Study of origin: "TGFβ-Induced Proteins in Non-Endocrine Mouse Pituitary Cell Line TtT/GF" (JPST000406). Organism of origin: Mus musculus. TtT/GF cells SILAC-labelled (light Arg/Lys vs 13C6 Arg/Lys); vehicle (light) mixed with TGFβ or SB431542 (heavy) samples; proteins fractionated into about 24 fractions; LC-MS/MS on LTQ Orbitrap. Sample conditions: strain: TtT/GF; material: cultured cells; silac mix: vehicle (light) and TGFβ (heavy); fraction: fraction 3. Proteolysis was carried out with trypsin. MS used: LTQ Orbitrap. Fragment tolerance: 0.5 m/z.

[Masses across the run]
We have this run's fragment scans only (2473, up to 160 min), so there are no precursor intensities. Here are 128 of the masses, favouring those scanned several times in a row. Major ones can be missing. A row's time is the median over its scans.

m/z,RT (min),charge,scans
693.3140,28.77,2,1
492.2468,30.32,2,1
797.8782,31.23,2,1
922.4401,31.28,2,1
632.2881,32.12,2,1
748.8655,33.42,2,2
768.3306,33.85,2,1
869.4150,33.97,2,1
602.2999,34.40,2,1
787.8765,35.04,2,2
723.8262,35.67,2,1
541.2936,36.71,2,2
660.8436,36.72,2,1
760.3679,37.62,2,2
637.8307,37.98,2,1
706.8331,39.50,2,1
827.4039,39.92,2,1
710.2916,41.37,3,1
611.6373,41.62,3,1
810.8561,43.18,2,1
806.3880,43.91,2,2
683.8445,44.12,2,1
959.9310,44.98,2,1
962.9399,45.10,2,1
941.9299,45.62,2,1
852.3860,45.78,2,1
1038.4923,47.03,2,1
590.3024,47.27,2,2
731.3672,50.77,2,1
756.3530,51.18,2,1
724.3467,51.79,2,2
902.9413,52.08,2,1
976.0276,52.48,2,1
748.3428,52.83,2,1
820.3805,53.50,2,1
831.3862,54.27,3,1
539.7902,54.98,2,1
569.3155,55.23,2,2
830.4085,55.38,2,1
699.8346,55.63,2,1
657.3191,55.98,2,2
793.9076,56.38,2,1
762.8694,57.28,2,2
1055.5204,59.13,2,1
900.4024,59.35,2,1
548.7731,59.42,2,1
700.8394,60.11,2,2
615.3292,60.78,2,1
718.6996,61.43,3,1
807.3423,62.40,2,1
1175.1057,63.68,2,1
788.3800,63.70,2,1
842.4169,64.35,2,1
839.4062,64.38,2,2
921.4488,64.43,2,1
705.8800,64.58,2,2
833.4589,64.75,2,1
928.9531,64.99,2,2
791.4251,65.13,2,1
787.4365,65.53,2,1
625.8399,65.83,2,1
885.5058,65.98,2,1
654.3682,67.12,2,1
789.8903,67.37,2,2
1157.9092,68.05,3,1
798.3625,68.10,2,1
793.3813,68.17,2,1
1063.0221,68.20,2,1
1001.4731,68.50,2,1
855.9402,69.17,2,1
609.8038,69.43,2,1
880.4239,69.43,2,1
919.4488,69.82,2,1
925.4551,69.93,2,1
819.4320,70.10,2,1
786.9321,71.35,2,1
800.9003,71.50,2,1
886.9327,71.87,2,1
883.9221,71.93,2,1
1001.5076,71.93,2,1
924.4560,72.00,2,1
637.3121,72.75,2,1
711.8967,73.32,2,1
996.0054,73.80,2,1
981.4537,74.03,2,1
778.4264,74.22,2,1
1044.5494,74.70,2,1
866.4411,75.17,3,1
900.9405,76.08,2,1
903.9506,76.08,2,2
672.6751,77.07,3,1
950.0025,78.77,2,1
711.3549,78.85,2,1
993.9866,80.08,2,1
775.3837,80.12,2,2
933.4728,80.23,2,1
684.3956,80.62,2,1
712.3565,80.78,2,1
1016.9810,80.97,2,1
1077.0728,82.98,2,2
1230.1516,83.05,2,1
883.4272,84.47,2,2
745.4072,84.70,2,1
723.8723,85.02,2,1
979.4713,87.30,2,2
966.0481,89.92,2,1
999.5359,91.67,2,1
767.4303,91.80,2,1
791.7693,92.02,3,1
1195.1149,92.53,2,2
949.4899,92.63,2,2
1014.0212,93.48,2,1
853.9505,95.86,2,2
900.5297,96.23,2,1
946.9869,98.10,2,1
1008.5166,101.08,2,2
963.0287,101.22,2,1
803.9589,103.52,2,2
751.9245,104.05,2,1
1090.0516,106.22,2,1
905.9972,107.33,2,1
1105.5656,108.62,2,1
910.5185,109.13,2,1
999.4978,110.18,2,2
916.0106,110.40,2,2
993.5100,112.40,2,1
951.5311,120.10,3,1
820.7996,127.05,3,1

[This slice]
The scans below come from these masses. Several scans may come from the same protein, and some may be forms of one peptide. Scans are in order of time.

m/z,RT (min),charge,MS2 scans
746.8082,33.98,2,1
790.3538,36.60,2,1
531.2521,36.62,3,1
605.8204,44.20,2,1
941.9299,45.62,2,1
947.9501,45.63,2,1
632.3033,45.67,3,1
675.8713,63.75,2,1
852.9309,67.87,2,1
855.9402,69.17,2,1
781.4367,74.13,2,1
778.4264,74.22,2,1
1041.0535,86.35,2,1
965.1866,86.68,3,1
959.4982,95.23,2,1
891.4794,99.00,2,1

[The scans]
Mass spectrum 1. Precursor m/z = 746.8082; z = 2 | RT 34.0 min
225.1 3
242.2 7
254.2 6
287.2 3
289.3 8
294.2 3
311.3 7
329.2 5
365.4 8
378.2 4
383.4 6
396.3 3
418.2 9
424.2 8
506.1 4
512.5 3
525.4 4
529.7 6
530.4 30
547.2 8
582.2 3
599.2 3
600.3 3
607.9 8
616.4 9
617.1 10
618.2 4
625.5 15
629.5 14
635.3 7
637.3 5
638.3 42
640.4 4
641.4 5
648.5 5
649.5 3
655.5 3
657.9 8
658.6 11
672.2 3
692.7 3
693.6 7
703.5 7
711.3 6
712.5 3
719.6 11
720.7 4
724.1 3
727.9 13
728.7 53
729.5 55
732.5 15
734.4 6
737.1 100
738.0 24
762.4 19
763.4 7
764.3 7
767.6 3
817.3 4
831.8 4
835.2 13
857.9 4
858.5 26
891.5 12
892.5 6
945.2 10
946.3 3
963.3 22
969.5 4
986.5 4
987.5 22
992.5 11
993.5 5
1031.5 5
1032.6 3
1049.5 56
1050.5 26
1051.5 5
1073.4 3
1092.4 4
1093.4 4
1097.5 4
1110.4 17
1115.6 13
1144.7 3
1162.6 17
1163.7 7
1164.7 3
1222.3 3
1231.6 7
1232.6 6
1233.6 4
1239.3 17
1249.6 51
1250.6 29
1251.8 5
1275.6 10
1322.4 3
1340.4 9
Top hit: GC(cam)C(cam)QEEAQFETK(+6)
Confidence in the match: confident
Protein: Selenoprotein F (Selenof, Q9ERR7)
Interpreted peaks: y2 +TK(+6) (254.2), y3 +E (383.4), y4 +F (530.4), y5 +Q (658.6), y6 +A (729.5), y7 +E (858.5), y8 +E (987.5), y9 +Q (1115.6), y10 +C(cam) (1275.6), y10^2 (638.3), b3 +GC(cam)C(cam) (378.2), b4 +Q (506.1), b5 +E (635.3), b7 +EA (835.2), b8 +Q (963.3), b9 +F (1110.4), b11 +ET (1340.4), y5-H2O (640.4), y5-NH3 (641.4), y8-H2O (969.5), y9-H2O (1097.5), y10-H2O^2 (629.5), b5-H2O (617.1), b7-H2O (817.3), b9-H2O (1092.4), b9-NH3 (1093.4), b11-H2O (1322.4)

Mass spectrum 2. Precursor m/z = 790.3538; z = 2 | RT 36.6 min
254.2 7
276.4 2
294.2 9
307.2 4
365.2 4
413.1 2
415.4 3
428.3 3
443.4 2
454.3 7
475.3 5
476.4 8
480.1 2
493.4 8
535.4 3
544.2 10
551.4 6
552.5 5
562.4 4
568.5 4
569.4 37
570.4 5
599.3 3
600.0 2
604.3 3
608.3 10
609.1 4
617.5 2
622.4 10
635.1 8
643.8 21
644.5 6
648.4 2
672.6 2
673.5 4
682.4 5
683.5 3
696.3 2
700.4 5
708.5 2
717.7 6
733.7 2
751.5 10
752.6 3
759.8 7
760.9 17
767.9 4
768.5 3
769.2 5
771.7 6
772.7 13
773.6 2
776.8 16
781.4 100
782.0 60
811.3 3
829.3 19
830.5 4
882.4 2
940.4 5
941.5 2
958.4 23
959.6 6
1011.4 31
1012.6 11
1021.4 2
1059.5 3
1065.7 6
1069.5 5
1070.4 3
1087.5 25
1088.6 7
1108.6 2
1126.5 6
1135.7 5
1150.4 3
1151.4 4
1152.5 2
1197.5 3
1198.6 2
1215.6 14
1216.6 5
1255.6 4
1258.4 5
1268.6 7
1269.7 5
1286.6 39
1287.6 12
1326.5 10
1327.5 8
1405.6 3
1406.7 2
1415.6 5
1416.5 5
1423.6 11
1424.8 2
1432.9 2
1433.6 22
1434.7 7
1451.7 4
Top hit: RPAEDMEEEQAFK
Confidence in the match: confident
Protein: Heterogeneous nuclear ribonucleoprotein K (Hnrnpk, P61979)
Interpreted peaks: y2 +FK (294.2), y3 +A (365.2), y4 +Q (493.4), y5 +E (622.4), y6 +E (751.5), y8 +ME (1011.4), y9 +D (1126.5), y10 +E (1255.6), y11 +A (1326.5), y12 +P (1423.6), b2 +RP (254.2), b4 +AE (454.3), b5 +D (569.4), b6 +M (700.4), b7 +E (829.3), b8 +E (958.4), b9 +E (1087.5), b9^2 (544.2), b10 +Q (1215.6), b10^2 (608.3), b11 +A (1286.6), b11^2 (643.8), b12 +F (1433.6), y4-H2O (475.3), y5-H2O (604.3), b3-H2O (307.2), b7-H2O (811.3), b8-H2O (940.4), b9-H2O (1069.5), b10-H2O (1197.5), b11-H2O (1268.6), b12-H2O (1415.6), prec-H2O^2 (781.4), b5 isotope (570.4), y6 isotope (752.6), b7 isotope (830.5), b8 isotope (959.6), y8 isotope (1012.6), b9 isotope (1088.6), b10 isotope (1216.6), b11 isotope (1287.6), y11 isotope (1327.5), y12 isotope (1424.8), b12 isotope (1434.7)

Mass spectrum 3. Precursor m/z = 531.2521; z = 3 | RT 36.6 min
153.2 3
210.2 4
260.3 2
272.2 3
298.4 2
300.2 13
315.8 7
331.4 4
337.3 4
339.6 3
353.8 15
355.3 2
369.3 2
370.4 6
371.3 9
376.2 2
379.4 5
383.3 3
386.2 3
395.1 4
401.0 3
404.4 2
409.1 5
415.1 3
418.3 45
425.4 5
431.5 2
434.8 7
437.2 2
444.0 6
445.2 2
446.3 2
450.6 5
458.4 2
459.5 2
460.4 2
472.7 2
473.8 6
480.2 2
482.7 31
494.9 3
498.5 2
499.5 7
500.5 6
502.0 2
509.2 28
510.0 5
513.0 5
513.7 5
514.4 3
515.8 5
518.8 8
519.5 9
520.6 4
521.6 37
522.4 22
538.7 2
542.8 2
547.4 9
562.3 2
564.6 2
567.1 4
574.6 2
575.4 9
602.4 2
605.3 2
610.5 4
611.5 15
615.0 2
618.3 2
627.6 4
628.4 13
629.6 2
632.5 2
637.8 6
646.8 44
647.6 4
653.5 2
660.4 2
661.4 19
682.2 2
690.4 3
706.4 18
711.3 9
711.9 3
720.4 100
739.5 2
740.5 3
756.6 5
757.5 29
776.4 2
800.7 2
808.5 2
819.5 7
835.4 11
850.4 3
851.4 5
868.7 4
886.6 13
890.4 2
Top hit: R(+6)PAEDMEEEQAFK(+6)
Confidence in the match: confident
Protein: Heterogeneous nuclear ribonucleoprotein K (Hnrnpk, P61979)
Interpreted peaks: y1 +K(+6) (153.2), y2 +F (300.2), y3 +A (371.3), y5 +EQ (628.4), y6 +E (757.5), y7 +E (886.6), y8^2 +M (509.2), b2 +R(+6)P (260.3), b3 +A (331.4), b4 +E (460.4), b5 +D (575.4), b6 +M (706.4), b6^2 (353.8), b7 +E (835.4), b7^2 (418.3), b8^2 +E (482.7), b10^2 +EQ (611.5), b11^2 +A (646.8), b12^2 +F (720.4), b9^2 or a5 (547.4), y5 isotope (629.6)

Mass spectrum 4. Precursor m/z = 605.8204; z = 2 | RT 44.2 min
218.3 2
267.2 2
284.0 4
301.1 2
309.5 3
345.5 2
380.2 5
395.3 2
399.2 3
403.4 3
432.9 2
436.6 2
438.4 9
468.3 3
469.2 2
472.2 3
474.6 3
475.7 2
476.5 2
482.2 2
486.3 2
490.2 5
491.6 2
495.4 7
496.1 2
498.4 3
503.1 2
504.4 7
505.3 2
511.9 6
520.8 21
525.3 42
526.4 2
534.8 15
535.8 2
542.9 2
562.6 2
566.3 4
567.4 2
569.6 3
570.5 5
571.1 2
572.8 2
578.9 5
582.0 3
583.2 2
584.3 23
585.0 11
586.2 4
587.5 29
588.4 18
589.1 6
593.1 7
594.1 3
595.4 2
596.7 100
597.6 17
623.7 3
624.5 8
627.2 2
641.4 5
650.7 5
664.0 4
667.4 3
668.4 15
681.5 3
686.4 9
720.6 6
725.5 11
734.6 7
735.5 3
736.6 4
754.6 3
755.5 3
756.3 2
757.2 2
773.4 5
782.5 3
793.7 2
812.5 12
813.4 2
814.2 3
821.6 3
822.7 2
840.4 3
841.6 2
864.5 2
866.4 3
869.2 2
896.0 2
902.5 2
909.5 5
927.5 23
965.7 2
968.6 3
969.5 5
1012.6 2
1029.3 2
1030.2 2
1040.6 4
Top hit: GIIDSTVSEQR(+6)
Confidence in the match: confident
Protein: Plasma membrane calcium-transporting ATPase 1 (Atp2b1, G5E829)
Interpreted peaks: y3 +EQR(+6) (438.4), y4 +S (525.3), y5 +V (624.5), y6 +T (725.5), y7 +S (812.5), y8 +D (927.5), y9 +I (1040.6), y9^2 (520.8), b4 (399.2), b6 +ST (587.5), b7 +V (686.4), b8 +S (773.4), b9 +E (902.5), y8-H2O (909.5), b5-H2O (468.3), b7-H2O (668.4), prec-H2O^2 (596.7), y4 isotope (526.4), y7 isotope (813.4)

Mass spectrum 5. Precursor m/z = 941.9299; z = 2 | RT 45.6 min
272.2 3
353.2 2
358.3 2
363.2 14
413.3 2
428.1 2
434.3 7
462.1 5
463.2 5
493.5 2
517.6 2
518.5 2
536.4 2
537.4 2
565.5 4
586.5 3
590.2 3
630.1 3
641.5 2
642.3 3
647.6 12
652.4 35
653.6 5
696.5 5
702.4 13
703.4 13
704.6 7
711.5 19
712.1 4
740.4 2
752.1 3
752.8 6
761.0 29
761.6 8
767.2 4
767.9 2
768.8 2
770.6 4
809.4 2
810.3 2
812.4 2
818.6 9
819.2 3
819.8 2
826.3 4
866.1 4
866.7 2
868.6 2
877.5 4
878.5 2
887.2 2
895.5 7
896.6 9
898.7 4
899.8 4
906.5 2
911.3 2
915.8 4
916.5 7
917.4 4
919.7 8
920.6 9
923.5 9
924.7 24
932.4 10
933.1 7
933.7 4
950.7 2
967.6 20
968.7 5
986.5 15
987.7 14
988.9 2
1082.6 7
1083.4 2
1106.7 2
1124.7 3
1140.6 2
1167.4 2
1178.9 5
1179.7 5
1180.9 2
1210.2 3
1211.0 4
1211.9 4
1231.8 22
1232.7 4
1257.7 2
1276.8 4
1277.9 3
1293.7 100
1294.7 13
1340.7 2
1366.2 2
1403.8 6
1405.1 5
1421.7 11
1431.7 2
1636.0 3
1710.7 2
Top hit: SC(cam)DVKPNDTVDSLYNR
Confidence in the match: confident
Protein: Mitochondrial 10-formyltetrahydrofolate dehydrogenase (Aldh1l2, Q8K009)
Interpreted peaks: y4 (565.5), y5 +S (652.4), y8 +TVD (967.6), y9 +D (1082.6), y11 +PN (1293.7), y11^2 (647.6), y12 +K (1421.7), y12^2 (711.5), y13^2 +V (761.0), y14 +D (1636.0), y14^2 (818.6), b3 +SC(cam)D (363.2), b4 +V (462.1), b8 (916.5), b11 +TVD (1231.8), b13 +SL (1431.7), y2-NH3 (272.2), y12-H2O^2 (702.4), prec-H2O^2 (933.1), b8 isotope (917.4), y8 isotope (968.7), b11 isotope (1232.7), y11 isotope (1294.7)

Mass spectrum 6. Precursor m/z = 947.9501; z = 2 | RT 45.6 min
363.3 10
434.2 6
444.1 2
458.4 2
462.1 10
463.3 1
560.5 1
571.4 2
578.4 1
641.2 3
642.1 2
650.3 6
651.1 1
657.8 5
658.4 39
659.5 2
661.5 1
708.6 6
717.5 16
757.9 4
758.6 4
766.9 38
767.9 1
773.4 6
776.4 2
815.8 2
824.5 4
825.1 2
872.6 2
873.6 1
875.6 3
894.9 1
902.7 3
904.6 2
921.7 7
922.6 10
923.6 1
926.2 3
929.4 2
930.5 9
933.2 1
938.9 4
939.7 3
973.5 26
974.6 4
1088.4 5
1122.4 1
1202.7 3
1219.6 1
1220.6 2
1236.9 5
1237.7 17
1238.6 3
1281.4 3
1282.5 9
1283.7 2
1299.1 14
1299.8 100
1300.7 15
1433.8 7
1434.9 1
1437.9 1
Relative to scan 5, the neutral mass is about 12.04 Da heavier. Recurring here: scan 5's b3. Moved by the same mass, divided by the ion's charge: scan 5's y12 to 1433.8, y12^2 to 717.5, y13^2 to 766.9, y14^2 to 824.5.
Top hit: SC(cam)DVK(+6)PNDTVDSLYNR(+6)
Confidence in the match: confident
Protein: Mitochondrial 10-formyltetrahydrofolate dehydrogenase (Aldh1l2, Q8K009)
Interpreted peaks: y3 +YNR(+6) (458.4), y4 +L (571.4), y5 +S (658.4), y6 +D (773.4), y7 +V (872.6), y8 +T (973.5), y10 +ND (1202.7), y11 +P (1299.8), y12 +K(+6) (1433.8), y12^2 (717.5), y13^2 +V (766.9), y14^2 +D (824.5), b3 +SC(cam)D (363.3), b8 (922.6), b11 +TVD (1237.7), y11-NH3 (1282.5), b4-H2O (444.1), a4 (434.2), b4 or b8^2 (462.1), prec-H2O^2 (938.9), y5 isotope (659.5), y7 isotope (873.6), b8 isotope (923.6), y8 isotope (974.6), b11 isotope (1238.6), y11-NH3 isotope (1283.7), y11 isotope (1300.7), y12 isotope (1434.9)

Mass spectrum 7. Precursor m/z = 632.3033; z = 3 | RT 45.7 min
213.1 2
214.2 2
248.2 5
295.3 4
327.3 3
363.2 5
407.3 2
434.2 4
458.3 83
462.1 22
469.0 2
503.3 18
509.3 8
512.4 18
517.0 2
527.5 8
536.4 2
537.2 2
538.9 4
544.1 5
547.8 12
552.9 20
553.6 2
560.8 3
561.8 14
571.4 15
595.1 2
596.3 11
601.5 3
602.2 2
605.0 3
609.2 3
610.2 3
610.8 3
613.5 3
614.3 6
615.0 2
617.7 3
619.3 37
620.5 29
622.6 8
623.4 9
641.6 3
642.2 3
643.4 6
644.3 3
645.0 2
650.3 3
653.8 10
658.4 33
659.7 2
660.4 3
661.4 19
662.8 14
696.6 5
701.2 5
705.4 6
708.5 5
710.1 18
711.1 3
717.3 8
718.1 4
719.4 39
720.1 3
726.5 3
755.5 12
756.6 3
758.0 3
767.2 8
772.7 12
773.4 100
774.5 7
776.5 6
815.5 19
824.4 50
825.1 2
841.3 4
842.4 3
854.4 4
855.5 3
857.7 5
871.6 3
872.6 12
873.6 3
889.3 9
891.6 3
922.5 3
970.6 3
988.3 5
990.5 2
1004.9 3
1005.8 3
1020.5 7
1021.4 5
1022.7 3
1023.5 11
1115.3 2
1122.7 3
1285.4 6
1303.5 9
The same neutral mass as scan 6, at another charge and at about the same time. Recurring here: scan 6's b8, y3, y4, y5, y6, y7, y13^2 and y14^2.
Top hit: SC(cam)DVK(+6)PNDTVDSLYNR(+6)
Confidence in the match: confident
Protein: Mitochondrial 10-formyltetrahydrofolate dehydrogenase (Aldh1l2, Q8K009)
Interpreted peaks: y2 +NR(+6) (295.3), y3 +Y (458.3), y4 +L (571.4), y5 +S (658.4), y6 +D (773.4), y7 +V (872.6), y13^2 (767.2), y14^2 +D (824.4), b2 +SC(cam) (248.2), b3 +D (363.2), b4 +V (462.1), b5 +K(+6) (596.3), b8 +PND (922.5), b9 +T (1023.5), b9^2 (512.4), b10 +V (1122.7), b10^2 (561.8), b11^2 +D (619.3), b12^2 +S (662.8), b13^2 +L (719.4), y6-H2O (755.5), y7-H2O (854.4), y14-H2O^2 (815.5), b9-H2O^2 (503.3), b10-H2O^2 (552.9), b12-H2O^2 (653.8), y6-H2O isotope (756.6), y6 isotope (774.5), y7 isotope (873.6)

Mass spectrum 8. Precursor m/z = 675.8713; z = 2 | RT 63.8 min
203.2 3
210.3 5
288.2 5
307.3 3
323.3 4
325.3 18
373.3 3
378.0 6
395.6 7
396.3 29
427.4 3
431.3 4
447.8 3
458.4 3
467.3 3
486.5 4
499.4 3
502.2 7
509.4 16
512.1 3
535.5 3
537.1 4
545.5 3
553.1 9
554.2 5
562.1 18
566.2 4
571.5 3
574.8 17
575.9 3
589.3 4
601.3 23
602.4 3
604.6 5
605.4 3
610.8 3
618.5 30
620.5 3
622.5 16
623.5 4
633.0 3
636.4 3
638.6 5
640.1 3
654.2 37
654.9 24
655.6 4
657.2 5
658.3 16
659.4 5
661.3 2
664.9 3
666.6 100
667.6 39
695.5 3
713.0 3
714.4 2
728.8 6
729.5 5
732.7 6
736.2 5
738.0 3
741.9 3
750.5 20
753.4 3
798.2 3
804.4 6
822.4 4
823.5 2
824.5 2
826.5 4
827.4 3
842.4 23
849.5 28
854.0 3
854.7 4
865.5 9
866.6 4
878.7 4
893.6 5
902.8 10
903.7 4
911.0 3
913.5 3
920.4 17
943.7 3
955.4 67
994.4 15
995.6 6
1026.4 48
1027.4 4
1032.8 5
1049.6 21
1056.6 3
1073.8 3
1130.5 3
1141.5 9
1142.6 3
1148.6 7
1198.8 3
Top hit: AMVEAVQLIADGK(+6)
Confidence in the match: confident
Protein: Mitochondrial 10-formyltetrahydrofolate dehydrogenase (Aldh1l2, Q8K009)
Interpreted peaks: y3 +DGK(+6) (325.3), y4 +A (396.3), y5 +I (509.4), y6 +L (622.5), y7 +Q (750.5), y8 +V (849.5), y9 +A (920.4), y10 +E (1049.6), y11 +V (1148.6), y11^2 (574.8), b2 +AM (203.2), b4 +VE (431.3), b5 +A (502.2), b6 +V (601.3), b7 +Q (729.5), b8 +L (842.4), b9 +I (955.4), b10 +A (1026.4), b11 +D (1141.5), prec-H2O^2 (666.6), b6 isotope (602.4), y6 isotope (623.5), b10 isotope (1027.4), b11 isotope (1142.6)

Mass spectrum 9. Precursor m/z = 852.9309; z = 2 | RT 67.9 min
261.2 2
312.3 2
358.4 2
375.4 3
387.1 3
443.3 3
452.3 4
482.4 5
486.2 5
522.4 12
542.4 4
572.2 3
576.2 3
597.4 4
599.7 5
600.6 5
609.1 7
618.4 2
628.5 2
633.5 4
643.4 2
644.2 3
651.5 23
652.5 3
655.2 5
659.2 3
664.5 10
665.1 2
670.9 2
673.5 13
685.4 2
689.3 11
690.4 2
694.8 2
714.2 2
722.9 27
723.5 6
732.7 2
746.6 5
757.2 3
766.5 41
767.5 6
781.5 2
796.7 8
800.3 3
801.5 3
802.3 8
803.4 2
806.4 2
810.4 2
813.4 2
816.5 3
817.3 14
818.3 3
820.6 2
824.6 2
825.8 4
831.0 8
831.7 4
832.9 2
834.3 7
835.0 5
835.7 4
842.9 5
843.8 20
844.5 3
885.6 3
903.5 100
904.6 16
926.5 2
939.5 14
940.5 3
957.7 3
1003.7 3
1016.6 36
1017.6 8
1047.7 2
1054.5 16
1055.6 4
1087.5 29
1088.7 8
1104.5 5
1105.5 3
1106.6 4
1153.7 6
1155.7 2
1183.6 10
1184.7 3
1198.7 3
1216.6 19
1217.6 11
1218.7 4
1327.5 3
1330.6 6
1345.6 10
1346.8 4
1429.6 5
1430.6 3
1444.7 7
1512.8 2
Top hit: LFVEEAIHDEFVTR
Confidence in the match: confident
Protein: Mitochondrial 10-formyltetrahydrofolate dehydrogenase (Aldh1l2, Q8K009)
Interpreted peaks: y3 +VTR (375.4), y4 +F (522.4), y5 +E (651.5), y6 +D (766.5), y7 +H (903.5), y8 +I (1016.6), y9 +A (1087.5), y10 +E (1216.6), y11 +E (1345.6), y11^2 (673.5), y12 +V (1444.7), y12^2 (722.9), y13^2 +F (796.7), b2 +LF (261.2), b5 +VEE (618.4), b6 +A (689.3), b7 +I (802.3), b8 +H (939.5), b9 +D (1054.5), b10 +E (1183.6), b11 +F (1330.6), b12 +V (1429.6), y10-H2O (1198.7), y11-H2O^2 (664.5), b13-H2O (1512.8), prec-H2O^2 (843.8), y5 isotope (652.5), b6 isotope (690.4), y6 isotope (767.5), b7 isotope (803.4), y7 isotope (904.6), b8 isotope (940.5), y8 isotope (1017.6), b9 isotope (1055.6), y9 isotope (1088.7), b10 isotope (1184.7), y10 isotope (1217.6), b12 isotope (1430.6)

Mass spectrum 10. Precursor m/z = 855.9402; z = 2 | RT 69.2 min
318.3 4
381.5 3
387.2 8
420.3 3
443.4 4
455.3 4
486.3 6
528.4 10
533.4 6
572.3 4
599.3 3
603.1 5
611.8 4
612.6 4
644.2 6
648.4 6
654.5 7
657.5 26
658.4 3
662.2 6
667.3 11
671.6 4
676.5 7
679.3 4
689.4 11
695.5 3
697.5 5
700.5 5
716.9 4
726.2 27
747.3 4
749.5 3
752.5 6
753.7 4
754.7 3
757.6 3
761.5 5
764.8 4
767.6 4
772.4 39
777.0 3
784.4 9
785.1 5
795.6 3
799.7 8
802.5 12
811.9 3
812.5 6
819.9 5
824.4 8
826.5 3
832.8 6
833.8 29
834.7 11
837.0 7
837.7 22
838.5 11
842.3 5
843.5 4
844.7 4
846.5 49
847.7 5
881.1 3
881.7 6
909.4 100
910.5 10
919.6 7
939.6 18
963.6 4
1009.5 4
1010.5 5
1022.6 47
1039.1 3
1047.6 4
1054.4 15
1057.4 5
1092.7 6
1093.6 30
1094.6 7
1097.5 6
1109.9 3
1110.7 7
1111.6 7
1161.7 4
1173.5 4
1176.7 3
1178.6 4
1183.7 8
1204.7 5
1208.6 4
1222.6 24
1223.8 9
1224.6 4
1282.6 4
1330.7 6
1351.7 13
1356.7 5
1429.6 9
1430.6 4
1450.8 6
Relative to scan 9, the neutral mass is about 6.02 Da heavier. Recurring here: scan 9's b6, b7, b8, b9, b10, b11 and b12. Shifted by that mass: that scan's y4 to 528.4, y5 to 657.5, y6 to 772.4, y7 to 909.4, y8 to 1022.6.
Top hit: LFVEEAIHDEFVTR(+6)
Confidence in the match: confident
Protein: Mitochondrial 10-formyltetrahydrofolate dehydrogenase (Aldh1l2, Q8K009)
Interpreted peaks: y4 (528.4), y5 +E (657.5), y6 +D (772.4), y7 +H (909.4), y8 +I (1022.6), y9 +A (1093.6), y10 +E (1222.6), y11 +E (1351.7), y12 +V (1450.8), y12^2 (726.2), y13^2 +F (799.7), b6 (689.4), b7 +I (802.5), b8 +H (939.6), b9 +D (1054.4), b10 +E (1183.7), b11 +F (1330.7), b12 +V (1429.6), y11-H2O^2 (667.3), b7-H2O (784.4), prec-H2O^2 (846.5), y5 isotope (658.4), y7 isotope (910.5), y9 isotope (1094.6), y10 isotope (1223.8), b12 isotope (1430.6)

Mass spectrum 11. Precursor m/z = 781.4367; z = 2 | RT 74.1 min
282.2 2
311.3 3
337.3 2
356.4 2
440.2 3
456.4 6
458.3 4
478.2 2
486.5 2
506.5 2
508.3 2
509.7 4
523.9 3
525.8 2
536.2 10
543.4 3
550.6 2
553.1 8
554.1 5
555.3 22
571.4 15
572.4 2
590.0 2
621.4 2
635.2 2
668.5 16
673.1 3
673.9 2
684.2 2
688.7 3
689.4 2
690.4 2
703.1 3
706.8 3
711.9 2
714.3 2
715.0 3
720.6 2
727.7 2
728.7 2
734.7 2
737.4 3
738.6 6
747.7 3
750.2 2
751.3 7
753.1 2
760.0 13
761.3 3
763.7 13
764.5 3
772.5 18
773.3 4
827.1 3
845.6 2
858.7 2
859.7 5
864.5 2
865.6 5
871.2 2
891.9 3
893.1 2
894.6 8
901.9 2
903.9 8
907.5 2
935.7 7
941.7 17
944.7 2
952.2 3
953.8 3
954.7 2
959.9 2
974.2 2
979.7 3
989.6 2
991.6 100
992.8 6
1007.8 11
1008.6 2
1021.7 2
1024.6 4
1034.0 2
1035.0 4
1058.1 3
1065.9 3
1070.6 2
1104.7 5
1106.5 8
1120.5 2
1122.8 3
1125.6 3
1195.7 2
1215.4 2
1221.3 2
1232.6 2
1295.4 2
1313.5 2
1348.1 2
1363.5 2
Top hit: LTDQLPLIIVC(cam)DR(+6)
Confidence in the match: confident
Protein: Clathrin heavy chain 1 (Cltc, Q68FD5)
Interpreted peaks: y3 +C(cam)DR(+6) (456.4), y4 +V (555.3), y8 (991.6), y9 +L (1104.7), b4 (458.3), b5 +L (571.4), b9 (1007.8), b4-H2O (440.2), b9-H2O (989.6), a5 (543.4), a9 (979.7), y5 or b6 (668.5), y7 or b8 (894.6), prec-H2O^2 (772.5), b5 isotope (572.4), y8 isotope (992.8), b9 isotope (1008.6)

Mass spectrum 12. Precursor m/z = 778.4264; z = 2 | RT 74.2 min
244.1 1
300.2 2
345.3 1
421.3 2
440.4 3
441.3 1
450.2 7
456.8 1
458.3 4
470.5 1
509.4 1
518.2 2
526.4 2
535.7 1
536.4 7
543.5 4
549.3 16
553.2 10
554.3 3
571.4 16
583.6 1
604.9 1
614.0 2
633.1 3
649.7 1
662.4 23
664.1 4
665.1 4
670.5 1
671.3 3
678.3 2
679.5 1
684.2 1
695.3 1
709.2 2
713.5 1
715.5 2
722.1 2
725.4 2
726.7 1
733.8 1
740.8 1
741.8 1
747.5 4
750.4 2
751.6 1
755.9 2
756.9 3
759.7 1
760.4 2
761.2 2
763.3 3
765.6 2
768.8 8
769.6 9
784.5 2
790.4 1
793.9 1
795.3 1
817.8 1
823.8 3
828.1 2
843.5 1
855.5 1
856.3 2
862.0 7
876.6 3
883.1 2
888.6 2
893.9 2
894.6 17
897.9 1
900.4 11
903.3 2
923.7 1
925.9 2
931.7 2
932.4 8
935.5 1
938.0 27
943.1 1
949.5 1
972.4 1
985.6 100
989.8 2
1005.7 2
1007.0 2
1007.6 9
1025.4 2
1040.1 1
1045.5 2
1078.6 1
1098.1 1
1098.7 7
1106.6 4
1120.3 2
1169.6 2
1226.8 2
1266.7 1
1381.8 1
Against scan 11, this peptide measures about 6.02 Da lighter. Recurring here: that scan's b4, b5 and b9. Moved by the same mass: that scan's y3 to 450.2, y4 to 549.3, y8 to 985.6, y9 to 1098.7.
Top hit: LTDQLPLIIVC(cam)DR
Confidence in the match: confident
Protein: Clathrin heavy chain 1 (Cltc, Q68FD5)
Interpreted peaks: y3 +C(cam)DR (450.2), y4 +V (549.3), y5 +I (662.4), y7 +LI (888.6), y8 +P (985.6), y9 +L (1098.7), y10^2 +Q (614.0), b4 (458.3), b5 +L (571.4), b8 +PLI (894.6), b9 +I (1007.6), b10 +V (1106.6), b4-H2O (440.4), b5-H2O (553.2), b8-H2O (876.6), a5 (543.5), prec-H2O^2 (769.6), b4-H2O isotope (441.3)

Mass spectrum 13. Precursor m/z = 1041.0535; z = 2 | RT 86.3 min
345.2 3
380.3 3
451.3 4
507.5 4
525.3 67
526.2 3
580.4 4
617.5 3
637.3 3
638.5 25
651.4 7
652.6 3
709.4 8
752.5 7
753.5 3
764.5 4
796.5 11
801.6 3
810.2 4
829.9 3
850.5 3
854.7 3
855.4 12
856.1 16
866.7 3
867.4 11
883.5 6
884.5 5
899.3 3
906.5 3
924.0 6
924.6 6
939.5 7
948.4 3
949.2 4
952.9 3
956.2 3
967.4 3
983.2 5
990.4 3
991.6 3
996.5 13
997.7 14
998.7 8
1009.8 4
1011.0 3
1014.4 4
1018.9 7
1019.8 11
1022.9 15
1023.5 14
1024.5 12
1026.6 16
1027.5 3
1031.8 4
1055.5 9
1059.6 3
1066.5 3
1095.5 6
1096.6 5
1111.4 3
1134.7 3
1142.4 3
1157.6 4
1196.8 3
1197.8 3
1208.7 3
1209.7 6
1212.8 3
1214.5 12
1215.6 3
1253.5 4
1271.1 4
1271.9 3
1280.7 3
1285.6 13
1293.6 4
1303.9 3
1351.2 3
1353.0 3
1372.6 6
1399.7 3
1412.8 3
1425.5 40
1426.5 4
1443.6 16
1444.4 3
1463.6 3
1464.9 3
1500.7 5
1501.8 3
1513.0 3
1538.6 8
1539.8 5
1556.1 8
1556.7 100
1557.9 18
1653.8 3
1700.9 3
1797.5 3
Top hit: THK(+6)MNVR(+6)FSATSAPSC(cam)LR(+6)
Confidence in the match: doubtful
Protein: Lysine methyltransferase 5C (Kmt5c, E0CXW4), if the peptide is right
Interpreted peaks: y5 (638.5), y6 +A (709.4), y7 +S (796.5), y10 +SAT (1055.5), y15^2 (855.4), b8 (1026.6), b11 +SAT (1285.6), b12 +S (1372.6), b13 +A (1443.6), a3 (345.2), b8 isotope (1027.5)

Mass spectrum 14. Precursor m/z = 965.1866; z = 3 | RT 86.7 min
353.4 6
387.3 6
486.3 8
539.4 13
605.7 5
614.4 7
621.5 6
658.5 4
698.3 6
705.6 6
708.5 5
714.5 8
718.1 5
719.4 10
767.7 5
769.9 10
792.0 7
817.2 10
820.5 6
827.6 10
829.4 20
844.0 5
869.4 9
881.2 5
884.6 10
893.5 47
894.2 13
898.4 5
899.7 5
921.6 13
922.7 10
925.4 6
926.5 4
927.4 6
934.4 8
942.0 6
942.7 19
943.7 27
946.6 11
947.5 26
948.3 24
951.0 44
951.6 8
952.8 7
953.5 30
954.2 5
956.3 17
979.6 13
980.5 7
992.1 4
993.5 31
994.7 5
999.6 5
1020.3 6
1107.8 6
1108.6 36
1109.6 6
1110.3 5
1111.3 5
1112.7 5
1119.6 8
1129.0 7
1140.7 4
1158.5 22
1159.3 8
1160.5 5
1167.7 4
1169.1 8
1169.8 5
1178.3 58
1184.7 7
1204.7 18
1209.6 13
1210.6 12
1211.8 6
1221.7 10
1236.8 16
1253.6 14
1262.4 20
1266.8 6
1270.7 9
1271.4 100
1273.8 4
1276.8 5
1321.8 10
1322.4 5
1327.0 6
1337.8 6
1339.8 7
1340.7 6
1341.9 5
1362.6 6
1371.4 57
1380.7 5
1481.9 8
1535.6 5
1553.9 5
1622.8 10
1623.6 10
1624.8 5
Top hit: R(+6)PLIDQVVQTALSETQDPEEVSVTVK(+6)
Confidence in the match: confident
Protein: Clathrin heavy chain 1 (Cltc, Q68FD5)
Interpreted peaks: y3 +TVK(+6) (353.4), y5 +SV (539.4), y9 (993.5), y10 +D (1108.6), y11 +Q (1236.8), y12 +T (1337.8), y14 +SE (1553.9), y16^2 +AL (869.4), y22^2 (1204.7), b4 (486.3), b8 (927.4), b13^2 (714.5), b15^2 +ET (829.4), b16^2 +Q (893.5), b17^2 +D (951.0), b18^2 +P (999.6), b21^2 +EEV (1178.3), b22^2 +S (1221.7), b23^2 +V (1271.4), b24^2 +T (1321.8), b25^2 +V (1371.4), b11-H2O (1209.6), b14-H2O^2 (769.9), b16-H2O^2 (884.6), b20-H2O^2 (1119.6), b23-H2O^2 (1262.4), y10 isotope (1109.6), b11-H2O isotope (1210.6)

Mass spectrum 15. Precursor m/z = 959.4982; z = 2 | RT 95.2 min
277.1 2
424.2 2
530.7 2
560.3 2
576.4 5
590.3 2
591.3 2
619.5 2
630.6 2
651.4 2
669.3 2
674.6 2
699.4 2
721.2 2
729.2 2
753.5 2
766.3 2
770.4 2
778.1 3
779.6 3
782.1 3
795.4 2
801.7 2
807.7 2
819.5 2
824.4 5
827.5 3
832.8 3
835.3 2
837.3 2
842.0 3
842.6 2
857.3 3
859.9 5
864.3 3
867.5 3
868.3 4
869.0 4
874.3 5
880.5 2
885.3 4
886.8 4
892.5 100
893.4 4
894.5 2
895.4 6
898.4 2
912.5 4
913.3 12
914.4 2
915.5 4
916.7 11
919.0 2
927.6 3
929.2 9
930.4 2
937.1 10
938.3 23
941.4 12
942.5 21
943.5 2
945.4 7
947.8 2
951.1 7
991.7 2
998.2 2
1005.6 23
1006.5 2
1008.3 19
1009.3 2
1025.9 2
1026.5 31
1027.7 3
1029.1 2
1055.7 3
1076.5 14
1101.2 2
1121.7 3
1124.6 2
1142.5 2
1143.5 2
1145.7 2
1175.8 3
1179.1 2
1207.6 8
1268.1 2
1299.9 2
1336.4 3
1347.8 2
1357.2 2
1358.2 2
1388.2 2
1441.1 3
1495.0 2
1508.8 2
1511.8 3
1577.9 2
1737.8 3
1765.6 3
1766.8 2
Top hit: LASFYEMAIPELESAIK(+6)
Confidence in the match: confident
Protein: Activating signal cointegrator 1 complex subunit 2 (Ascc2, Q91WR3)
Interpreted peaks: y4 (424.2), y7 +ELE (795.4), y8 +P (892.5), y9 +I (1005.6), y10 +A (1076.5), y11 +M (1207.6), y15^2 (867.5), b8 (913.3), b9 +I (1026.5), b7-H2O (824.4), b8-H2O (895.4), b9-H2O (1008.3), a16 (1737.8), y8 isotope (893.4), b8 isotope (914.4), y9 isotope (1006.5), b9-H2O isotope (1009.3), b9 isotope (1027.7)

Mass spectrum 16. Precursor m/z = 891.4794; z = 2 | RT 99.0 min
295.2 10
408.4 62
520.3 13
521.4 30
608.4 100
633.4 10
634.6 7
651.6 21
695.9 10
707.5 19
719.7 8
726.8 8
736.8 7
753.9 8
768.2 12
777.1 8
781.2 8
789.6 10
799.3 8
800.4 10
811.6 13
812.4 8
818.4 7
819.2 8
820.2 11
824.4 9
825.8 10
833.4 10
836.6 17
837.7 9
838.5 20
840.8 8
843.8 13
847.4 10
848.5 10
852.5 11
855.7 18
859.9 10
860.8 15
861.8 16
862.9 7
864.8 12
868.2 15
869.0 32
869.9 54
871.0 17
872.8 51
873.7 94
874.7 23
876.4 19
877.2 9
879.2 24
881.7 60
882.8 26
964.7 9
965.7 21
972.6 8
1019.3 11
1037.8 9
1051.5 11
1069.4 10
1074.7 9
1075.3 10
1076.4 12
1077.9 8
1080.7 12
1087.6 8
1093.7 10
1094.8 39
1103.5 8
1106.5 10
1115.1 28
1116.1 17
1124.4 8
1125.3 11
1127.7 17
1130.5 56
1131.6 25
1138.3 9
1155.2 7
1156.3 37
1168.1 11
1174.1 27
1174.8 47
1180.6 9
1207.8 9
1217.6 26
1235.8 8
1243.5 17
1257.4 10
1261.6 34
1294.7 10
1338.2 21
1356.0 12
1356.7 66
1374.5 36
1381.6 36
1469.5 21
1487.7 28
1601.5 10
Top hit: SSLISSLEEEVSILNR(+6)
Confidence in the match: confident
Protein: Nuclear mitotic apparatus protein 1 (Numa1, E9Q7G0)
Interpreted peaks: y2 +NR(+6) (295.2), y3 +L (408.4), y4 +I (521.4), y5 +S (608.4), y6 +V (707.5), y7 +E (836.6), y8 +E (965.7), y9 +E (1094.8), y10 +L (1207.8), y11 +S (1294.7), y12 +S (1381.6), b10 (1075.3), b11 +V (1174.8), b12 +S (1261.6), b13 +I (1374.5), b14 +L (1487.7), y7-H2O (818.4), b8-H2O (799.3), b13-H2O (1356.7), y7 isotope (837.7)

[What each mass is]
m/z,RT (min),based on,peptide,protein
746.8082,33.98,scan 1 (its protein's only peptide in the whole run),GC(cam)C(cam)QEEAQFETK(+6),Selenof (rests on one peptide)
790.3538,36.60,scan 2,RPAEDMEEEQAFK,Hnrnpk
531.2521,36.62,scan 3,R(+6)PAEDMEEEQAFK(+6),Hnrnpk
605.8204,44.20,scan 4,GIIDSTVSEQR(+6),Atp2b1
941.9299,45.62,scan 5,SC(cam)DVKPNDTVDSLYNR,Aldh1l2
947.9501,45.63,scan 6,SC(cam)DVK(+6)PNDTVDSLYNR(+6),Aldh1l2
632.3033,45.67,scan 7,SC(cam)DVK(+6)PNDTVDSLYNR(+6),Aldh1l2
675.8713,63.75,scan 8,AMVEAVQLIADGK(+6),Aldh1l2
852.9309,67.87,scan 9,LFVEEAIHDEFVTR,Aldh1l2
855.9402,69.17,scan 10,LFVEEAIHDEFVTR(+6),Aldh1l2
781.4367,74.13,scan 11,LTDQLPLIIVC(cam)DR(+6),Cltc
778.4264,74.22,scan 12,LTDQLPLIIVC(cam)DR,Cltc
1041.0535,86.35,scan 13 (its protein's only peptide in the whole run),THK(+6)MNVR(+6)FSATSAPSC(cam)LR(+6) (only a guess),"Kmt5c, if the peptide is right (rests on one peptide)"
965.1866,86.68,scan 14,R(+6)PLIDQVVQTALSETQDPEEVSVTVK(+6),Cltc
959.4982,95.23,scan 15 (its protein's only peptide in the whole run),LASFYEMAIPELESAIK(+6),Ascc2 (rests on one peptide)
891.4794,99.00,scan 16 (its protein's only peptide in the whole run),SSLISSLEEEVSILNR(+6),Numa1 (rests on one peptide)

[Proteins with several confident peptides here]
- Scans 5, 6, 7, 8, 9 and 10: 3 peptides of Mitochondrial 10-formyltetrahydrofolate dehydrogenase (Aldh1l2, Q8K009). These scans cover residues 173-188, 197-209 and 734-747 of its 923 residues.
- Scans 11, 12 and 14: 2 peptides of Clathrin heavy chain 1 (Cltc, Q68FD5). These scans cover residues 768-780 and 968-993 of its 1675 residues.